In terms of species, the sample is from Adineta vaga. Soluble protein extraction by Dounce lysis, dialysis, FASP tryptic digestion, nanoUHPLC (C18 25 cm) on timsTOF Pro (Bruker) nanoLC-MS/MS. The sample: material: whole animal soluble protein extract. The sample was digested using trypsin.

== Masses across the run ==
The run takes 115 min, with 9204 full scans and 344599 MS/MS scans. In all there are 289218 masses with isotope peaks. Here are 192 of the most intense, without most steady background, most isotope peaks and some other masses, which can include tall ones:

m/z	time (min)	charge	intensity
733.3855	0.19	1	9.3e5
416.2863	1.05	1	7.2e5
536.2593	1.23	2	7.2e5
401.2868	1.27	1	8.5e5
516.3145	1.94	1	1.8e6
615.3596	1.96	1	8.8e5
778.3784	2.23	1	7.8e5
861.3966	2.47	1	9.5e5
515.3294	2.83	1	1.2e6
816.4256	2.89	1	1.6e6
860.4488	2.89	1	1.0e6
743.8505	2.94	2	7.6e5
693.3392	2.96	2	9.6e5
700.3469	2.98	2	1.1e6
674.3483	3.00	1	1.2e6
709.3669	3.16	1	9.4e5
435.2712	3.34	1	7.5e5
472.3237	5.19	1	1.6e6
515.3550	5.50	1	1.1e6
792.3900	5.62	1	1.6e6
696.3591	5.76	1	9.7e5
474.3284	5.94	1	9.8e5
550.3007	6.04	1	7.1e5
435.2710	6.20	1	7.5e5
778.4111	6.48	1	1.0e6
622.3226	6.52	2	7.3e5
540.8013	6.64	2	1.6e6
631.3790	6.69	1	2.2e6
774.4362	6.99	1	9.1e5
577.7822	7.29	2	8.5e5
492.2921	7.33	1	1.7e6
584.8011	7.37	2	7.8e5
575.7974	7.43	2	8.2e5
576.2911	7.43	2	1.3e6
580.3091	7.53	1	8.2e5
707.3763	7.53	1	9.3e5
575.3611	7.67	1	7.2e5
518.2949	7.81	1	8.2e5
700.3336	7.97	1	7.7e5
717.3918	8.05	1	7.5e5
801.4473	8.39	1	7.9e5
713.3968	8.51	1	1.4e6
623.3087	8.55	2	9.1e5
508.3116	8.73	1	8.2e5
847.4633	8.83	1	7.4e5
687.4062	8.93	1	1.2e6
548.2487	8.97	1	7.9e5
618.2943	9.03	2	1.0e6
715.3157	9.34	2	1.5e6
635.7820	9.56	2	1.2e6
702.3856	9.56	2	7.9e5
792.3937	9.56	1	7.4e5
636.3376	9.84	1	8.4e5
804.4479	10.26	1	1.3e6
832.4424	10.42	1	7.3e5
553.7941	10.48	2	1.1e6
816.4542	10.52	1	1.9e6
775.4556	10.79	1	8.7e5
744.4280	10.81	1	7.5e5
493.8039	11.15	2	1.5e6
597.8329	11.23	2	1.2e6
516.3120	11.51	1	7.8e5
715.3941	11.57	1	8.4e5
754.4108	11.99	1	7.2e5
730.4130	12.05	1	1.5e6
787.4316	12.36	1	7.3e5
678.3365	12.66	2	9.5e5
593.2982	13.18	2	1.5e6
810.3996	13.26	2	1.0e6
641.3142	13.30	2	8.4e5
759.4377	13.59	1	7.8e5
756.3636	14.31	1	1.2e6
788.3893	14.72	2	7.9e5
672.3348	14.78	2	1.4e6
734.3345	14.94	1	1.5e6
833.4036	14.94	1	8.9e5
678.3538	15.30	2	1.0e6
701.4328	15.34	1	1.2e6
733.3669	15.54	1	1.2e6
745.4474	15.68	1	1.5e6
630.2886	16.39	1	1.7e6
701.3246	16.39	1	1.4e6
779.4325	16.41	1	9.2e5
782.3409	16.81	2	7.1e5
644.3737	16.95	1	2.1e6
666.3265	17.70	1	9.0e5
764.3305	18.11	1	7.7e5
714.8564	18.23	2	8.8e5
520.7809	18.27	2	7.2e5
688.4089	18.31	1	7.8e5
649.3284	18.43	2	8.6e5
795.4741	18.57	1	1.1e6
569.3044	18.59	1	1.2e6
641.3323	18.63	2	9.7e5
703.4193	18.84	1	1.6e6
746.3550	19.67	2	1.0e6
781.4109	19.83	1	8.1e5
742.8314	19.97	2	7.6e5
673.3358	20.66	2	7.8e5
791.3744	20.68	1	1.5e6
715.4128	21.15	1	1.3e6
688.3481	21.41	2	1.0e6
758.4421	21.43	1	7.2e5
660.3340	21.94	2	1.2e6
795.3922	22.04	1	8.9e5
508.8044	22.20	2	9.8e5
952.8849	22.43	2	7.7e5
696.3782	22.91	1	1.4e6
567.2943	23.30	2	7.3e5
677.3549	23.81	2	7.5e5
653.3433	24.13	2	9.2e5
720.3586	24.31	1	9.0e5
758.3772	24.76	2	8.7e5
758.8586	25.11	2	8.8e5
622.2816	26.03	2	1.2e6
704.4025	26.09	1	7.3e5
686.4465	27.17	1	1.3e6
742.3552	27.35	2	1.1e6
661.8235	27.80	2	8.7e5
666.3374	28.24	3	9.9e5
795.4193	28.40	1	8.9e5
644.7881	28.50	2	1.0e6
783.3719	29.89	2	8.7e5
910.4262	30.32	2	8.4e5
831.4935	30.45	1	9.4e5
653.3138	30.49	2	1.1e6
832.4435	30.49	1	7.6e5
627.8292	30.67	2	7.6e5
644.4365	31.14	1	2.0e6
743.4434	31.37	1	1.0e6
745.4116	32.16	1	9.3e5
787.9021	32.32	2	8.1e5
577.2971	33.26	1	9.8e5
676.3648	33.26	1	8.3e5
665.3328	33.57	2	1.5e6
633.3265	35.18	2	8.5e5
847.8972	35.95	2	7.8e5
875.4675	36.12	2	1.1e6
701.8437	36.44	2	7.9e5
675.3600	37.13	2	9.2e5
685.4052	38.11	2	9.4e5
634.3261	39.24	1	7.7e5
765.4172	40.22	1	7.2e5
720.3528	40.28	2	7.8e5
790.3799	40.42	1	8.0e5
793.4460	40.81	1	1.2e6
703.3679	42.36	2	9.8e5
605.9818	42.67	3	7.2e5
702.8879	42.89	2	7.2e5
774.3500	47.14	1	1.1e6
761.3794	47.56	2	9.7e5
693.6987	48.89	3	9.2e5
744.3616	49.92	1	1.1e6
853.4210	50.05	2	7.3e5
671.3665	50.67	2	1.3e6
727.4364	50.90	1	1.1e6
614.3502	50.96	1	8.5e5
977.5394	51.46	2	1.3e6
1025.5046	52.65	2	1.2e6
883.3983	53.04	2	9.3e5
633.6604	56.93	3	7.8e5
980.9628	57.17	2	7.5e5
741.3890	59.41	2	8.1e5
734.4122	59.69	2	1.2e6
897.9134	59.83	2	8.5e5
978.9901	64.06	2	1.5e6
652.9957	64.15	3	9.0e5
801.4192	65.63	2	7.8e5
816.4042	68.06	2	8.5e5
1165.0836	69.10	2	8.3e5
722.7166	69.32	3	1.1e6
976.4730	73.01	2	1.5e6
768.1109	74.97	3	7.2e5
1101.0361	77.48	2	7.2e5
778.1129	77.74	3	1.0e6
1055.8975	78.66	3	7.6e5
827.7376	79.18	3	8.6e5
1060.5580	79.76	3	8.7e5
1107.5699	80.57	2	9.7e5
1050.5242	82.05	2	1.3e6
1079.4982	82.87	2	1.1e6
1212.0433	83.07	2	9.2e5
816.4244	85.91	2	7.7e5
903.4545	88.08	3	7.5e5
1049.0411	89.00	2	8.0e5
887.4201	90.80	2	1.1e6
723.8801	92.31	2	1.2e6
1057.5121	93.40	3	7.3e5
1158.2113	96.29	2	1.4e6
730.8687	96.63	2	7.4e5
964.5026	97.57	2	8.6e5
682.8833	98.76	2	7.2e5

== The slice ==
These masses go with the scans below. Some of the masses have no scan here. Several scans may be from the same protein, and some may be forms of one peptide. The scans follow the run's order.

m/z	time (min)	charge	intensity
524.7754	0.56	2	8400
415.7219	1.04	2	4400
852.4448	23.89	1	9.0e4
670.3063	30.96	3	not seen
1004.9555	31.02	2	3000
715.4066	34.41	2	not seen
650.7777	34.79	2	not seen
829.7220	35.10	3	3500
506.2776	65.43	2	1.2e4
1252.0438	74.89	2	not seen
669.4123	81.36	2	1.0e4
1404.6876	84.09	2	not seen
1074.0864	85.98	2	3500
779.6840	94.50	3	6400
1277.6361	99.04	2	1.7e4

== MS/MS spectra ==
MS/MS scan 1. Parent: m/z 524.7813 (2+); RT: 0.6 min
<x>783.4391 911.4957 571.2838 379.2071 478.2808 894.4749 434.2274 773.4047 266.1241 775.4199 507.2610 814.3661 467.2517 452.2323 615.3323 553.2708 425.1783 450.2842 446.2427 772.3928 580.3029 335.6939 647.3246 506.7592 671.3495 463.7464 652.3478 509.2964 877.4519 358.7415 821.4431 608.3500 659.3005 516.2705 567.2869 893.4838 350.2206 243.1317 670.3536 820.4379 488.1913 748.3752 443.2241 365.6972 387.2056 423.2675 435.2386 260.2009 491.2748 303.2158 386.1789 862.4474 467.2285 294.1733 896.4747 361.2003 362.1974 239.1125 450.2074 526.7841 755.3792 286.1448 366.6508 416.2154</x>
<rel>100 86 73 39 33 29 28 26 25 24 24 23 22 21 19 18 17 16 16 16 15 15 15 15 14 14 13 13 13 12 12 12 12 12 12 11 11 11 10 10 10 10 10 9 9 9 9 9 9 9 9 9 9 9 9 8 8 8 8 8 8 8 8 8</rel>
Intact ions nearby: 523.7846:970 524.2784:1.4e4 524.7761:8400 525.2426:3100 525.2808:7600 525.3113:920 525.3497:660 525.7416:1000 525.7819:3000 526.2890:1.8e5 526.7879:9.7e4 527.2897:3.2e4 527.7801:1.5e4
Interpretation: HQLVHTGEK
Confidence in the match: secure
Protein: C2H2-type domain-containing protein (EDS130_LOCUS14838, A0A814GEZ4, Adineta ricciae)
Fragment matches: 239.11 = int(HT); 266.12 = b2; 286.14 = y5++; 350.22 = int(LVH); 361.20 = b3-H2O; 379.21 = b3; 387.21 = b7++; 416.22 = y4-H2O; 425.18 = int(HTGE); 434.23 = y4; 450.28 = a4; 478.28 = b4; 516.27 = precursor-NH3++; 553.27 = y5-H2O; 571.28 = y5; 615.33 = b5; 652.35 = y6-H2O; 670.35 = y6; 773.40 = b7; 783.44 = y7; 893.48 = y8-H2O; 894.47 = y8-NH3; 911.50 = y8

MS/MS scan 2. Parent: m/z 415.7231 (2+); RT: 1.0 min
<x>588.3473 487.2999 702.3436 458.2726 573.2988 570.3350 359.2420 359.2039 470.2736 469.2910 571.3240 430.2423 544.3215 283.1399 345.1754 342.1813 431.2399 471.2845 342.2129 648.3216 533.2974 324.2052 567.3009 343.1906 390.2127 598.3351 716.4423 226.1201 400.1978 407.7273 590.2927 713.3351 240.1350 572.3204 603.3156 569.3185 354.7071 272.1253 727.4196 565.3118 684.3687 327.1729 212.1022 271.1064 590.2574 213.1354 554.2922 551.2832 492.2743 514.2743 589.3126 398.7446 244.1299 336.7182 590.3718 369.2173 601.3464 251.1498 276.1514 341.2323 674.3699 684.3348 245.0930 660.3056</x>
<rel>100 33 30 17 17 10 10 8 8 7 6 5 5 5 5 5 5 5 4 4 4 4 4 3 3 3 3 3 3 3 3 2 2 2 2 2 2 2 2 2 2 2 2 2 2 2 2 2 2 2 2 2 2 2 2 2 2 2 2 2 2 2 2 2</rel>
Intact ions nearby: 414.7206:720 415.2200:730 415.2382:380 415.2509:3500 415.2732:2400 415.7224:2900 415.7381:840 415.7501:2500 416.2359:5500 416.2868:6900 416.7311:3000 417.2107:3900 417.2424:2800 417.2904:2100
Interpretation: unassigned

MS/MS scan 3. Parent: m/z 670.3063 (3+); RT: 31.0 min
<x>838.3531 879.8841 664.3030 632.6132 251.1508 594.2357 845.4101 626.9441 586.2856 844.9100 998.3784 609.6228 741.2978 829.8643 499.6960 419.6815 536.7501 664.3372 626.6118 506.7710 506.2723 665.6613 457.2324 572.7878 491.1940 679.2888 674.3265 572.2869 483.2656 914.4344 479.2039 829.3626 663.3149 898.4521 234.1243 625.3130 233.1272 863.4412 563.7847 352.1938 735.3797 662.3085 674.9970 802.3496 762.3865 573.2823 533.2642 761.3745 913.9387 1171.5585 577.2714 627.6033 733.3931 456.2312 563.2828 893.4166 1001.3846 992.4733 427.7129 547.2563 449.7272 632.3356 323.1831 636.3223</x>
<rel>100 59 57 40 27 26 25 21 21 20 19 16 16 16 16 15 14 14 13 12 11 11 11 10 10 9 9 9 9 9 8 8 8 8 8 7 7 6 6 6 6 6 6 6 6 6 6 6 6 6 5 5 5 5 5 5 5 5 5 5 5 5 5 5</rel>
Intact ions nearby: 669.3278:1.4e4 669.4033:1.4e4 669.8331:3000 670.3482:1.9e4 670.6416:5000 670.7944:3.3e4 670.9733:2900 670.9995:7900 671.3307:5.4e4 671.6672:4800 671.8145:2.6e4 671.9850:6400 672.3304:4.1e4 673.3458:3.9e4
Interpretation: IHTGDKPYVC(+57.02)PFDGC(+57.02)SR
Confidence in the match: secure
Protein: C2H2-type domain-containing protein (EDS130_LOCUS14838, A0A814GEZ4, Adineta ricciae)
Fragment matches: 251.15 = b2; 352.19 = b3; 419.68 = y7++; 479.20 = y4; 499.70 = y8++; 506.27 = b9++; 506.77 = b9++ iso1; 577.27 = b10-H2O++; 586.29 = b10++; 594.24 = y5; 632.61 = y16+++; 664.30 = precursor-H2O+++; 679.29 = y11++; 741.30 = y6; 829.36 = y14++; 829.86 = y14++ iso1; 838.35 = y7; 879.88 = y15++; 998.38 = y8; 1171.56 = b10

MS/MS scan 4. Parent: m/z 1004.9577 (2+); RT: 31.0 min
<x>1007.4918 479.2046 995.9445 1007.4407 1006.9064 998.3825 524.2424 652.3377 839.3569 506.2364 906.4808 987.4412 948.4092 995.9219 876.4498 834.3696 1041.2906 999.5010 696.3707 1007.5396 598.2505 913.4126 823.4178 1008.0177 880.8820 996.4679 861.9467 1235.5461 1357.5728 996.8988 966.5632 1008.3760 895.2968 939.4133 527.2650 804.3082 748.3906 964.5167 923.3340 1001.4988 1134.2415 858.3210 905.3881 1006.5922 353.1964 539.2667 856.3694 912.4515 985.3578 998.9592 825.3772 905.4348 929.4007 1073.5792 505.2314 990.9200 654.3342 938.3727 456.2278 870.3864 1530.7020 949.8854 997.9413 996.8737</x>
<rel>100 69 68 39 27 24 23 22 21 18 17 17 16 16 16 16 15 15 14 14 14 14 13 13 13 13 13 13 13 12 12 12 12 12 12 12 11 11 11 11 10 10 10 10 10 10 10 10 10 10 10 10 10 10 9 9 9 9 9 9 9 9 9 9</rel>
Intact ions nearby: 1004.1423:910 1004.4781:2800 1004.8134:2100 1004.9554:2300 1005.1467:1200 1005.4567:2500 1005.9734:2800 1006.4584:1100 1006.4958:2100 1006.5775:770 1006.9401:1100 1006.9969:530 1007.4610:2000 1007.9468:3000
Interpretation: IHTGDKPYVC(+57.02)PFDGC(+57.02)SR
Confidence in the match: probable
Protein: C2H2-type domain-containing protein (EDS130_LOCUS14838, A0A814GEZ4, Adineta ricciae)
Fragment matches: 479.20 = y4; 506.24 = b5-H2O; 524.24 = b5; 652.34 = b6; 912.45 = b8; 939.41 = y16-H2O++; 948.41 = y16++; 995.94 = precursor-H2O++; 998.38 = y8; 1357.57 = y11; 1530.70 = b13

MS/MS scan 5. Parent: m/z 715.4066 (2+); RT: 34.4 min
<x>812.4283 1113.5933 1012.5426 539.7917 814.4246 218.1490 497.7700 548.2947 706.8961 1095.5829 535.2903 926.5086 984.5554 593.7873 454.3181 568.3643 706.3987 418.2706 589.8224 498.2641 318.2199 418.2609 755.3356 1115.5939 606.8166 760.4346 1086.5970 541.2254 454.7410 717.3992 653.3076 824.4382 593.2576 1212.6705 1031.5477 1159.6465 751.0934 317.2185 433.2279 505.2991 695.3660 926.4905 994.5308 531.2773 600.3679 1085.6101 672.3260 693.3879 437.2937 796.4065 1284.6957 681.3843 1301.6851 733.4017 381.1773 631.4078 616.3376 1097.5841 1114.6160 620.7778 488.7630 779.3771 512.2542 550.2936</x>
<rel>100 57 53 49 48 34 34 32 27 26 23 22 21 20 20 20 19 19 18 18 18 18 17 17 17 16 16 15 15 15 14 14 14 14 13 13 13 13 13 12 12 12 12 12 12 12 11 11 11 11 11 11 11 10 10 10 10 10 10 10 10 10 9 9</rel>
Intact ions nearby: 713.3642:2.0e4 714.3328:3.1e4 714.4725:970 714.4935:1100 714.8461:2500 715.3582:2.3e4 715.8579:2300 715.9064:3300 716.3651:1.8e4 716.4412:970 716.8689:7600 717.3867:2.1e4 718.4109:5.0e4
Interpretation: RLIANEDLSTVAK
Confidence in the match: secure
Protein: Transcription elongation factor (JYZ213_LOCUS23442, A0A814RU40, Adineta steineri)
Fragment matches: 218.15 = y2; 317.22 = y3; 418.27 = y4; 437.29 = b4-NH3; 454.32 = b4; 454.74 = b8-NH3++; 497.77 = b9-H2O++; 498.26 = b9-NH3++; 505.30 = y5; 548.29 = b10-H2O++; 568.36 = b5; 600.37 = y6-H2O; 706.40 = precursor-H2O++; 706.90 = precursor-NH3++; 733.40 = y7; 812.43 = b7; 984.56 = a9; 994.53 = b9-H2O; 1012.54 = b9; 1095.58 = b10-H2O; 1113.59 = b10; 1212.67 = b11

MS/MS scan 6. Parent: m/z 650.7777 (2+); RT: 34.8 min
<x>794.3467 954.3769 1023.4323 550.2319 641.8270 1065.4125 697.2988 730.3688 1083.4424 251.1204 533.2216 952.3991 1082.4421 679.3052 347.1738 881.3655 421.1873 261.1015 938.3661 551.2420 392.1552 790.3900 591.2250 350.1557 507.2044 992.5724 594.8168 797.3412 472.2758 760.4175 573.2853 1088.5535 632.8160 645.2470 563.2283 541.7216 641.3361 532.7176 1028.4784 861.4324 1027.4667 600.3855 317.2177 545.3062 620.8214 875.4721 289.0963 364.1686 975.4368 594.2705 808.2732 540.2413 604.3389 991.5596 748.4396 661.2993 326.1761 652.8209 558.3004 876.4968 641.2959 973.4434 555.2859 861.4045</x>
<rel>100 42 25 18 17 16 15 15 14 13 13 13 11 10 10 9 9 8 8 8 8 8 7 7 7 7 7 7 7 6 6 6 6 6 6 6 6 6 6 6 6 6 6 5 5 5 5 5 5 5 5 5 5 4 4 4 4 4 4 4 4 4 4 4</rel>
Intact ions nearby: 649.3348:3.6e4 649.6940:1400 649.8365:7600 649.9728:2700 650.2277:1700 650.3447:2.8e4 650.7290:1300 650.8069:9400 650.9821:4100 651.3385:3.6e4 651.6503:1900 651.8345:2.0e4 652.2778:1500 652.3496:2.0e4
Interpretation: AFQC(+57.02)PFEGC(+57.02)GK
Confidence in the match: secure
Protein: C2H2-type domain-containing protein (EDS130_LOCUS14838, A0A814GEZ4, Adineta ricciae)
Fragment matches: 347.17 = b3; 364.17 = y3; 421.19 = y4; 507.20 = b4; 532.72 = y9-H2O++; 533.22 = int(FQC(+57.02)P); 541.72 = y9++; 550.23 = y5; 591.23 = int(PFEGC(+57.02)); 697.30 = y6; 794.35 = y7; 954.38 = y8; 1065.41 = y9-NH3; 1082.44 = y9; 1083.44 = y9 iso1

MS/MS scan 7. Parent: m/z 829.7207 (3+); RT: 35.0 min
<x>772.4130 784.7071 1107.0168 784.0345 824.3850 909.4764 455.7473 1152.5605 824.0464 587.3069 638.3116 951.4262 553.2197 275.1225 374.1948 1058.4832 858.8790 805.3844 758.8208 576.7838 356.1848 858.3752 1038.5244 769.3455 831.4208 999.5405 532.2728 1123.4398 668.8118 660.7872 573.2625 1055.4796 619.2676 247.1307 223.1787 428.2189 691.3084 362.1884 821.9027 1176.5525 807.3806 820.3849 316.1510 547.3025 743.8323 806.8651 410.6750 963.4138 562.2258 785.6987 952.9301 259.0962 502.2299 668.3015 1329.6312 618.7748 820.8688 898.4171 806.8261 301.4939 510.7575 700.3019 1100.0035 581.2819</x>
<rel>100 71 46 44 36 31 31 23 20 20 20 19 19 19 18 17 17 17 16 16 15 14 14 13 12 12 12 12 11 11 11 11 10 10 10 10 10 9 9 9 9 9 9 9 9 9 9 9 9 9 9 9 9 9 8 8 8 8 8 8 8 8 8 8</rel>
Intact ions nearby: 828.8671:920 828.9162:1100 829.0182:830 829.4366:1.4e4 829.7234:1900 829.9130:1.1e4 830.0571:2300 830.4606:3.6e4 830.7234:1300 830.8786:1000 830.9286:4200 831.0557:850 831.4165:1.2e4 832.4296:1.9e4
Interpretation: HHVNVC(+57.02)ESC(+57.02)LVNEHPQC(+57.02)IVR
Confidence in the match: secure
Protein: RING-type domain-containing protein (EDS130_LOCUS11849, A0A814CKV7, Adineta ricciae)
Fragment matches: 247.13 = a2; 275.12 = b2; 356.18 = b3-H2O; 374.19 = b3; 510.76 = y8-H2O++; 547.30 = y4; 553.22 = b9-H2O++; 562.23 = b9++; 576.78 = y9++; 587.31 = b5; 668.30 = b11++; 772.41 = y6; 784.03 = y19+++; 824.05 = precursor-NH3+++; 824.39 = precursor-NH3+++ iso1; 858.38 = b14++; 858.88 = b14++ iso1; 909.48 = y7; 963.41 = b8; 1038.52 = y8; 1107.02 = y18++; 1123.44 = b9; 1152.56 = y9

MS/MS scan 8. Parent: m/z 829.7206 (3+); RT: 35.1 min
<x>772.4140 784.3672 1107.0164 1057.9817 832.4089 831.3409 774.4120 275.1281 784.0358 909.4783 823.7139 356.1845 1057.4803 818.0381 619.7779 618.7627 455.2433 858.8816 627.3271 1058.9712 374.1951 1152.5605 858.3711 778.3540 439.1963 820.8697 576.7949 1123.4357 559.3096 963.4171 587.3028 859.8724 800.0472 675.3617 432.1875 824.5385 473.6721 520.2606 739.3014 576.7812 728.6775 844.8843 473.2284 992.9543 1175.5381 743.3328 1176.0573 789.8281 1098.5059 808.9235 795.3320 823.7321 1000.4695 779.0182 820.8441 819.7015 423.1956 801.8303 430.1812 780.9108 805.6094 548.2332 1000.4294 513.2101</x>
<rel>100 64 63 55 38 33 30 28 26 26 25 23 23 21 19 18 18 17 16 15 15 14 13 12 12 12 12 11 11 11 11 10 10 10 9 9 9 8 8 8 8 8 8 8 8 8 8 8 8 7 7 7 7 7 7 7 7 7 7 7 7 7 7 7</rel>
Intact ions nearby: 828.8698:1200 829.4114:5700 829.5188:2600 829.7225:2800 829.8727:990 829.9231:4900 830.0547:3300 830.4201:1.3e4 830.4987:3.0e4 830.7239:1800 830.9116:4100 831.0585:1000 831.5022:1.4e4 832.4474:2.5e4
The same precursor as scan 7 and at about the same time. Recurring here: that scan's b9, b14++, y6, y7, y9, y9++, y18++ and y19+++.
Interpretation: HHVNVC(+57.02)ESC(+57.02)LVNEHPQC(+57.02)IVR
Confidence in the match: secure
Protein: RING-type domain-containing protein (EDS130_LOCUS11849, A0A814CKV7, Adineta ricciae)
Fragment matches: 275.13 = b2; 356.18 = b3-H2O; 374.20 = b3; 430.18 = b7-NH3++; 455.24 = y7++; 559.31 = a5; 576.78 = y9++; 587.30 = b5; 618.76 = b10++; 675.36 = y5; 772.41 = y6; 784.04 = y19+++; 784.37 = y19+++ iso1; 789.83 = b13++; 823.71 = precursor-H2O+++; 858.37 = b14++; 909.48 = y7; 963.42 = b8; 1000.47 = y16++; 1057.48 = y17++; 1057.98 = y17++ iso1; 1098.51 = y18-NH3++; 1107.02 = y18++; 1123.44 = b9; 1152.56 = y9; 1175.54 = y19++

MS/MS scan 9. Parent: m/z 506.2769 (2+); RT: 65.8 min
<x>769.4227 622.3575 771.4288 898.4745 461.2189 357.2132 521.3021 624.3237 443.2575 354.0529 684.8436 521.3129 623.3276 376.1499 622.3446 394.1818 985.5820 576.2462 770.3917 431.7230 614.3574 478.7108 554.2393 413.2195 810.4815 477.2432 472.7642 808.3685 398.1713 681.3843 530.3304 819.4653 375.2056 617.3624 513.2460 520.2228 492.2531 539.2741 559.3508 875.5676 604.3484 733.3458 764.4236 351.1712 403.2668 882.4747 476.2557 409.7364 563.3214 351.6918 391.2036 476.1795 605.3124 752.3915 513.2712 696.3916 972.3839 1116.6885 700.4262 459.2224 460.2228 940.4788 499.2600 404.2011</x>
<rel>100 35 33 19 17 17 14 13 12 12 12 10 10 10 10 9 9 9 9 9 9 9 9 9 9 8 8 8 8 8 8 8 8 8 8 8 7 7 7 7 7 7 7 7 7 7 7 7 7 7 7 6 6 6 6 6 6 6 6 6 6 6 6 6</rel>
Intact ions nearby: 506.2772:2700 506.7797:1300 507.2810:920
Interpretation: no reliable match

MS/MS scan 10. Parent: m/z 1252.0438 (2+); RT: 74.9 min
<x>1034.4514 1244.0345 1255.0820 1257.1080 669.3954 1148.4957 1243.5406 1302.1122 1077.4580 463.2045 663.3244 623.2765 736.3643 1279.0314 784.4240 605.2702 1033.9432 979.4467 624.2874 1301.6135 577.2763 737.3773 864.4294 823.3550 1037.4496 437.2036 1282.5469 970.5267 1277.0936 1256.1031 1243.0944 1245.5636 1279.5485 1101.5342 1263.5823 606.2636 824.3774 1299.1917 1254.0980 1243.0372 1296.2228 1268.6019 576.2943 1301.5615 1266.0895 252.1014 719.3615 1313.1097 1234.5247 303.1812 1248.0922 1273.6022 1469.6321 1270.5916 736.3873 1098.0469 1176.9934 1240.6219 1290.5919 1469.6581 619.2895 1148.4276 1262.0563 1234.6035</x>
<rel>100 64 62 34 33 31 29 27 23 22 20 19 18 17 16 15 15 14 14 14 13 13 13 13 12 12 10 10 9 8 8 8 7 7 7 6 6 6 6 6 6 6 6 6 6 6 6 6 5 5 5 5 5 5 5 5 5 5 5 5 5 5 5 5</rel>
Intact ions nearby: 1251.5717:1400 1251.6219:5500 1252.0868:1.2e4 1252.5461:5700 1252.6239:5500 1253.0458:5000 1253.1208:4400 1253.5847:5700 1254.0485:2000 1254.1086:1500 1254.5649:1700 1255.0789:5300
Interpretation: SYVSWLQDNDFNPNC(+57.02)SLC(+57.02)QR
Confidence in the match: secure
Protein: RING-type domain-containing protein (EDS130_LOCUS11849, A0A814CKV7, Adineta ricciae)
Fragment matches: 303.18 = y2; 437.20 = b4; 463.20 = y3; 576.29 = y4; 605.27 = b5-H2O; 623.28 = b5; 663.32 = y5; 736.36 = b6; 823.36 = y6; 864.43 = b7; 979.45 = b8; 1033.94 = y16++; 1034.45 = y8; 1077.46 = y17++; 1148.50 = y9; 1243.04 = precursor-H2O++; 1243.54 = precursor-NH3++; 1244.03 = precursor-NH3++ iso1; 1469.63 = b12

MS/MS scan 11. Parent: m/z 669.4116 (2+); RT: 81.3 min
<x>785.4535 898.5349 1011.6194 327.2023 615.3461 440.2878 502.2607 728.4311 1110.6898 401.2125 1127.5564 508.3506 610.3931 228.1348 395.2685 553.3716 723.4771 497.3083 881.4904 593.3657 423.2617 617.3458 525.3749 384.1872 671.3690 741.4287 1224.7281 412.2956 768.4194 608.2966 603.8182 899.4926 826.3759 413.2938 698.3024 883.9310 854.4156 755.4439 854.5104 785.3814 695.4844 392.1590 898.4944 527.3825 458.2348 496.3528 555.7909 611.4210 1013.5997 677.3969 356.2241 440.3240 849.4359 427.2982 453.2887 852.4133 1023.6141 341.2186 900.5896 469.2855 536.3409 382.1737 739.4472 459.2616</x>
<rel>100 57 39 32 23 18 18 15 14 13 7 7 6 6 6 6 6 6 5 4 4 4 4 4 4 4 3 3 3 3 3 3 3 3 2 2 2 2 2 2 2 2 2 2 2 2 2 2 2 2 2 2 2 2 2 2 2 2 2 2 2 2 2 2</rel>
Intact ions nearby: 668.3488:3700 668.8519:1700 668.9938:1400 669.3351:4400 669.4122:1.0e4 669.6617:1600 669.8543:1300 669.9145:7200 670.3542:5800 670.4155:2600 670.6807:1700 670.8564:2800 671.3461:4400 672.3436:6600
Interpretation: INVLLGIITPER
Confidence in the match: favoured
Lower-ranked matches: INVLLGLITPER, outside chance
Protein: Transcription elongation factor (JYZ213_LOCUS23442, A0A814RU40, Adineta steineri)
Fragment matches for the first candidate: 228.13 = b2; 327.20 = b3; 384.19 = y3-NH3; 401.21 = y3; 412.30 = a4; 423.26 = b4-NH3; 440.29 = b4; 497.31 = y9-H2O++; 502.26 = y4; 525.37 = a5; 536.34 = b5-NH3; 553.37 = b5; 593.37 = b6-NH3; 610.39 = b6; 615.35 = y5; 695.48 = a7; 723.48 = b7; 728.43 = y6; 768.42 = y7-NH3; 785.45 = y7; 898.53 = y8; 1011.62 = y9; 1110.69 = y10; 1224.73 = y11

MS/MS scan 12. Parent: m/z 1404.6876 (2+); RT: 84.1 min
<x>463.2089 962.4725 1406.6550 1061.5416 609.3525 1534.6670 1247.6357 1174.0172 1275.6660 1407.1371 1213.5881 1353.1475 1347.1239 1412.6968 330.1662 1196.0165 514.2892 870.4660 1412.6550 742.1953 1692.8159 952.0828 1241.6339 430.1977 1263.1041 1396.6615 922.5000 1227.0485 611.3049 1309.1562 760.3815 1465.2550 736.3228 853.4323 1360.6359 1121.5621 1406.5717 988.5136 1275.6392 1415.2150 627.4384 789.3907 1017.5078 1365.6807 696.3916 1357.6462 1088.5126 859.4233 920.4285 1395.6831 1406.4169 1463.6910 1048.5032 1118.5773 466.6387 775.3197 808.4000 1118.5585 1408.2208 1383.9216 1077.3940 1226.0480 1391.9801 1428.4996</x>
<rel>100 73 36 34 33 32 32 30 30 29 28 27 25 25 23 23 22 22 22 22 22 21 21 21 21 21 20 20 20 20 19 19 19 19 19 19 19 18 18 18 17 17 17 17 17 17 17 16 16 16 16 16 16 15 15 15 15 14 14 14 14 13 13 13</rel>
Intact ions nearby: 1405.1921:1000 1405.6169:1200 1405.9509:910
Interpretation: LTDLAINEYQLATDEGVGTDLIQC(+57.02)R
Confidence in the match: probable
Protein: Transcription elongation factor (JYZ213_LOCUS23442, A0A814RU40, Adineta steineri)
Fragment matches: 330.17 = b3; 463.21 = y3; 514.29 = b5; 853.43 = b8-NH3; 870.47 = b8; 962.47 = y8; 1061.54 = y9; 1118.56 = y10; 1395.68 = precursor-H2O++; 1463.69 = y13

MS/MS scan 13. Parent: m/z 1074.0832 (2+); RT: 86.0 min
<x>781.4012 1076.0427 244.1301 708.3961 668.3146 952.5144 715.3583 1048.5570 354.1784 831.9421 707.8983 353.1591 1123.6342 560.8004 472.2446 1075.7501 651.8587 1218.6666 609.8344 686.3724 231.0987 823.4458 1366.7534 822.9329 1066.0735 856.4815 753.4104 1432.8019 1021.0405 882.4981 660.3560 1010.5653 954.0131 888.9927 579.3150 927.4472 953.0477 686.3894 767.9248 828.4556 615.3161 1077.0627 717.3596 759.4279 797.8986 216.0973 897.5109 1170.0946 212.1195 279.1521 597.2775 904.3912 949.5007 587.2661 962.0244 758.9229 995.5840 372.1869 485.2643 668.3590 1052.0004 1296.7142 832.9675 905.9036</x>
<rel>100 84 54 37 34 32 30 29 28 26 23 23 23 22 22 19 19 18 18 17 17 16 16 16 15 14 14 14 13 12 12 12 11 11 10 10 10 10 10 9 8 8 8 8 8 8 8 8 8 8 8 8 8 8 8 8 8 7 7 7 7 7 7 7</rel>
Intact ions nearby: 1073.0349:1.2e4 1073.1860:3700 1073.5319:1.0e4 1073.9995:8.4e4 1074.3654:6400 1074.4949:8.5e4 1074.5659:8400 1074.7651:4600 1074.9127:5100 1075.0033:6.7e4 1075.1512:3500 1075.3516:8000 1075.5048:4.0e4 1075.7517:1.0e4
Interpretation: SHQPFAIPAVAVTITEIQPQ
Confidence in the match: secure
Protein: C2H2-type domain-containing protein (EDS130_LOCUS14838, A0A814GEZ4, Adineta ricciae)
Fragment matches: 231.10 = int(TE); 244.13 = y2; 353.16 = b3; 354.18 = y3-H2O; 372.19 = y3; 485.26 = y4; 597.28 = b5; 609.83 = b12++; 651.86 = b13-NH3++; 660.36 = b13++; 668.31 = b6; 707.90 = b14-H2O++; 708.40 = b14-NH3++; 715.36 = y6; 758.92 = b15-NH3++; 759.43 = b15-NH3++ iso1; 781.40 = b7; 822.93 = b16-H2O++; 823.45 = b16-NH3++; 828.46 = y7; 831.94 = b16++; 949.50 = b9; 952.51 = b18++; 1010.57 = y9-H2O; 1048.56 = b10; 1218.67 = b12; 1366.75 = y13; 1432.80 = b14

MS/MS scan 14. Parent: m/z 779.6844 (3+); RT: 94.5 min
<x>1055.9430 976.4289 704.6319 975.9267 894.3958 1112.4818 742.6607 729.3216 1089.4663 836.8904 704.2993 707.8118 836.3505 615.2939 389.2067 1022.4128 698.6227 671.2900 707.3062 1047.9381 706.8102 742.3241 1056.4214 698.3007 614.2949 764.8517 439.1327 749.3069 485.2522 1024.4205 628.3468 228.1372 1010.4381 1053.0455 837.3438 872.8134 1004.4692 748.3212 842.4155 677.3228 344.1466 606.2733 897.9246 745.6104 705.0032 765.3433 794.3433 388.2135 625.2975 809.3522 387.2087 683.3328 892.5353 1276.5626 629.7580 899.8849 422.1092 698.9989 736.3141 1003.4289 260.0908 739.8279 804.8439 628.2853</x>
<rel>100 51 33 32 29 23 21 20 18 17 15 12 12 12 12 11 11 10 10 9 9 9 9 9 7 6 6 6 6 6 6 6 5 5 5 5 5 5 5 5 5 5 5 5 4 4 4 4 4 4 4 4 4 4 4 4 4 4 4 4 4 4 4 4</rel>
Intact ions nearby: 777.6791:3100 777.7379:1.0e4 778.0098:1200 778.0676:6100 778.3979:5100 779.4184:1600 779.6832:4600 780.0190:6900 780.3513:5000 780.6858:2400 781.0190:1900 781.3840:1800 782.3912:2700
Interpretation: LVC(+71.04)YDLFHWSC(+57.02)LDEYFR
Confidence in the match: favoured
Protein: RING-type domain-containing protein (EDS130_LOCUS11849, A0A814CKV7, Adineta ricciae), if the peptide is right
Fragment matches: 387.21 = b3; 485.25 = y3; 614.29 = y4; 629.76 = y9-NH3++; 698.30 = y10-NH3++; 706.81 = y10++; 707.31 = y10++ iso1; 707.81 = y10++ iso2; 729.32 = y5; 748.32 = b11++; 836.89 = y12++; 842.42 = y6; 894.40 = y13++; 975.93 = y14++; 976.43 = y14++ iso1; 1089.47 = y8; 1112.48 = y16++

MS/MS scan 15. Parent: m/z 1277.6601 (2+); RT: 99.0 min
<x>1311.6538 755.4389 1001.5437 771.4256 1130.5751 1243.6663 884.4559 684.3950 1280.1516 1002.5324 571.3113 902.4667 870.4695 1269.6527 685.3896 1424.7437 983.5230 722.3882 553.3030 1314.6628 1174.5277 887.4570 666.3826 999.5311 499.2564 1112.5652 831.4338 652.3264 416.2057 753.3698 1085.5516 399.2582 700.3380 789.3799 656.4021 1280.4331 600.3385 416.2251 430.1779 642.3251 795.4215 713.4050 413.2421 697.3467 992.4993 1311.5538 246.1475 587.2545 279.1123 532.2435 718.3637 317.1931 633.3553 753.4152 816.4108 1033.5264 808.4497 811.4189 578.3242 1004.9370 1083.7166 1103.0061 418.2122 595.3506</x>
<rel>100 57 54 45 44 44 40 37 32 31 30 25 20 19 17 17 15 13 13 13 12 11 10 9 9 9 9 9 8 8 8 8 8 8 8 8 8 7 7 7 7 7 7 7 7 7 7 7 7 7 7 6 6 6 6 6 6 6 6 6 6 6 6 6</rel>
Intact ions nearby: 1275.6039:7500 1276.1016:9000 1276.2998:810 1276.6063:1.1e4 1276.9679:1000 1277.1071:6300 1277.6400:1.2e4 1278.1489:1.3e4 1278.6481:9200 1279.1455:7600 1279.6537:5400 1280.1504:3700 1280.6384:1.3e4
Interpretation: not identified

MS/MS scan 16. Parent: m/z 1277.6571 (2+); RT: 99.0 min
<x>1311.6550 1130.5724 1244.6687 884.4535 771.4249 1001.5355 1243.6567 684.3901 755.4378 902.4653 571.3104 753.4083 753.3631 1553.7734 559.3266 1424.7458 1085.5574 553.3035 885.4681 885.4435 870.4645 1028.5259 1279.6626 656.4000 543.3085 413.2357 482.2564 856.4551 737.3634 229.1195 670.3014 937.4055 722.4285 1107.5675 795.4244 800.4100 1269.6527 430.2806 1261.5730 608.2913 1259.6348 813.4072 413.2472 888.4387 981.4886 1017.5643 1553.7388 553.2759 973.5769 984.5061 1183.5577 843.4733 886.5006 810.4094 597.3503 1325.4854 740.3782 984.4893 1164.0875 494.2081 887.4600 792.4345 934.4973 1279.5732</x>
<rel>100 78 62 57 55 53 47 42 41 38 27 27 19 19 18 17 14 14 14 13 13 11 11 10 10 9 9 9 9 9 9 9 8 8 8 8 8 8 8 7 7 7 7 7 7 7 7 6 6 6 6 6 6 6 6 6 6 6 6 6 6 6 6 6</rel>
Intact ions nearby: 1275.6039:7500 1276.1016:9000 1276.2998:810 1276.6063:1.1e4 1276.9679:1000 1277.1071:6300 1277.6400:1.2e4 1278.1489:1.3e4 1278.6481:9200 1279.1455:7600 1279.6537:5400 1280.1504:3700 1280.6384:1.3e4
Interpretation: not identified

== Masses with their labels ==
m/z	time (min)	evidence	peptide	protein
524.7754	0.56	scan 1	HQLVHTGEK	C2H2-type domain-containing protein (A0A814GEZ4)
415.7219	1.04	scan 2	unlabelled	-
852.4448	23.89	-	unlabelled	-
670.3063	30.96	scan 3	IHTGDKPYVC(+57.02)PFDGC(+57.02)SR	C2H2-type domain-containing protein (A0A814GEZ4)
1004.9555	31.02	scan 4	IHTGDKPYVC(+57.02)PFDGC(+57.02)SR	C2H2-type domain-containing protein (A0A814GEZ4)
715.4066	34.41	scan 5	RLIANEDLSTVAK	Transcription elongation factor (A0A814RU40)
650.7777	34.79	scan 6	AFQC(+57.02)PFEGC(+57.02)GK	C2H2-type domain-containing protein (A0A814GEZ4)
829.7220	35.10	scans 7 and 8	HHVNVC(+57.02)ESC(+57.02)LVNEHPQC(+57.02)IVR	RING-type domain-containing protein (A0A814CKV7)
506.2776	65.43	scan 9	unlabelled	-
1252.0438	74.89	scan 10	SYVSWLQDNDFNPNC(+57.02)SLC(+57.02)QR	RING-type domain-containing protein (A0A814CKV7)
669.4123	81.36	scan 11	INVLLGIITPER (I or L uncertain)	Transcription elongation factor (A0A814RU40)
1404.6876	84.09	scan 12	LTDLAINEYQLATDEGVGTDLIQC(+57.02)R	Transcription elongation factor (A0A814RU40)
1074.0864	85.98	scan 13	SHQPFAIPAVAVTITEIQPQ	C2H2-type domain-containing protein (A0A814GEZ4)
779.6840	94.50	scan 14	LVC(+71.04)YDLFHWSC(+57.02)LDEYFR (uncertain)	RING-type domain-containing protein (A0A814CKV7), if the peptide is right
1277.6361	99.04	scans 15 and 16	unlabelled	-

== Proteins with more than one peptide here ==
- Scans 1, 3, 4, 6 and 13: 4 peptides of C2H2-type domain-containing protein (EDS130_LOCUS14838, A0A814GEZ4, Adineta ricciae). These scans cover residues 464-483, 497-513 and 533-552 of its 553 residues.
- Scans 5, 11 and 12: 3 peptides of Transcription elongation factor (JYZ213_LOCUS23442, A0A814RU40, Adineta steineri). These scans cover residues 58-70, 214-225 and 246-270 of its 306 residues.
- Scans 7, 8 and 10: 2 peptides of RING-type domain-containing protein (EDS130_LOCUS11849, A0A814CKV7, Adineta ricciae). These scans cover residues 19-58 of its 315 residues. Scan 14 may belong here too.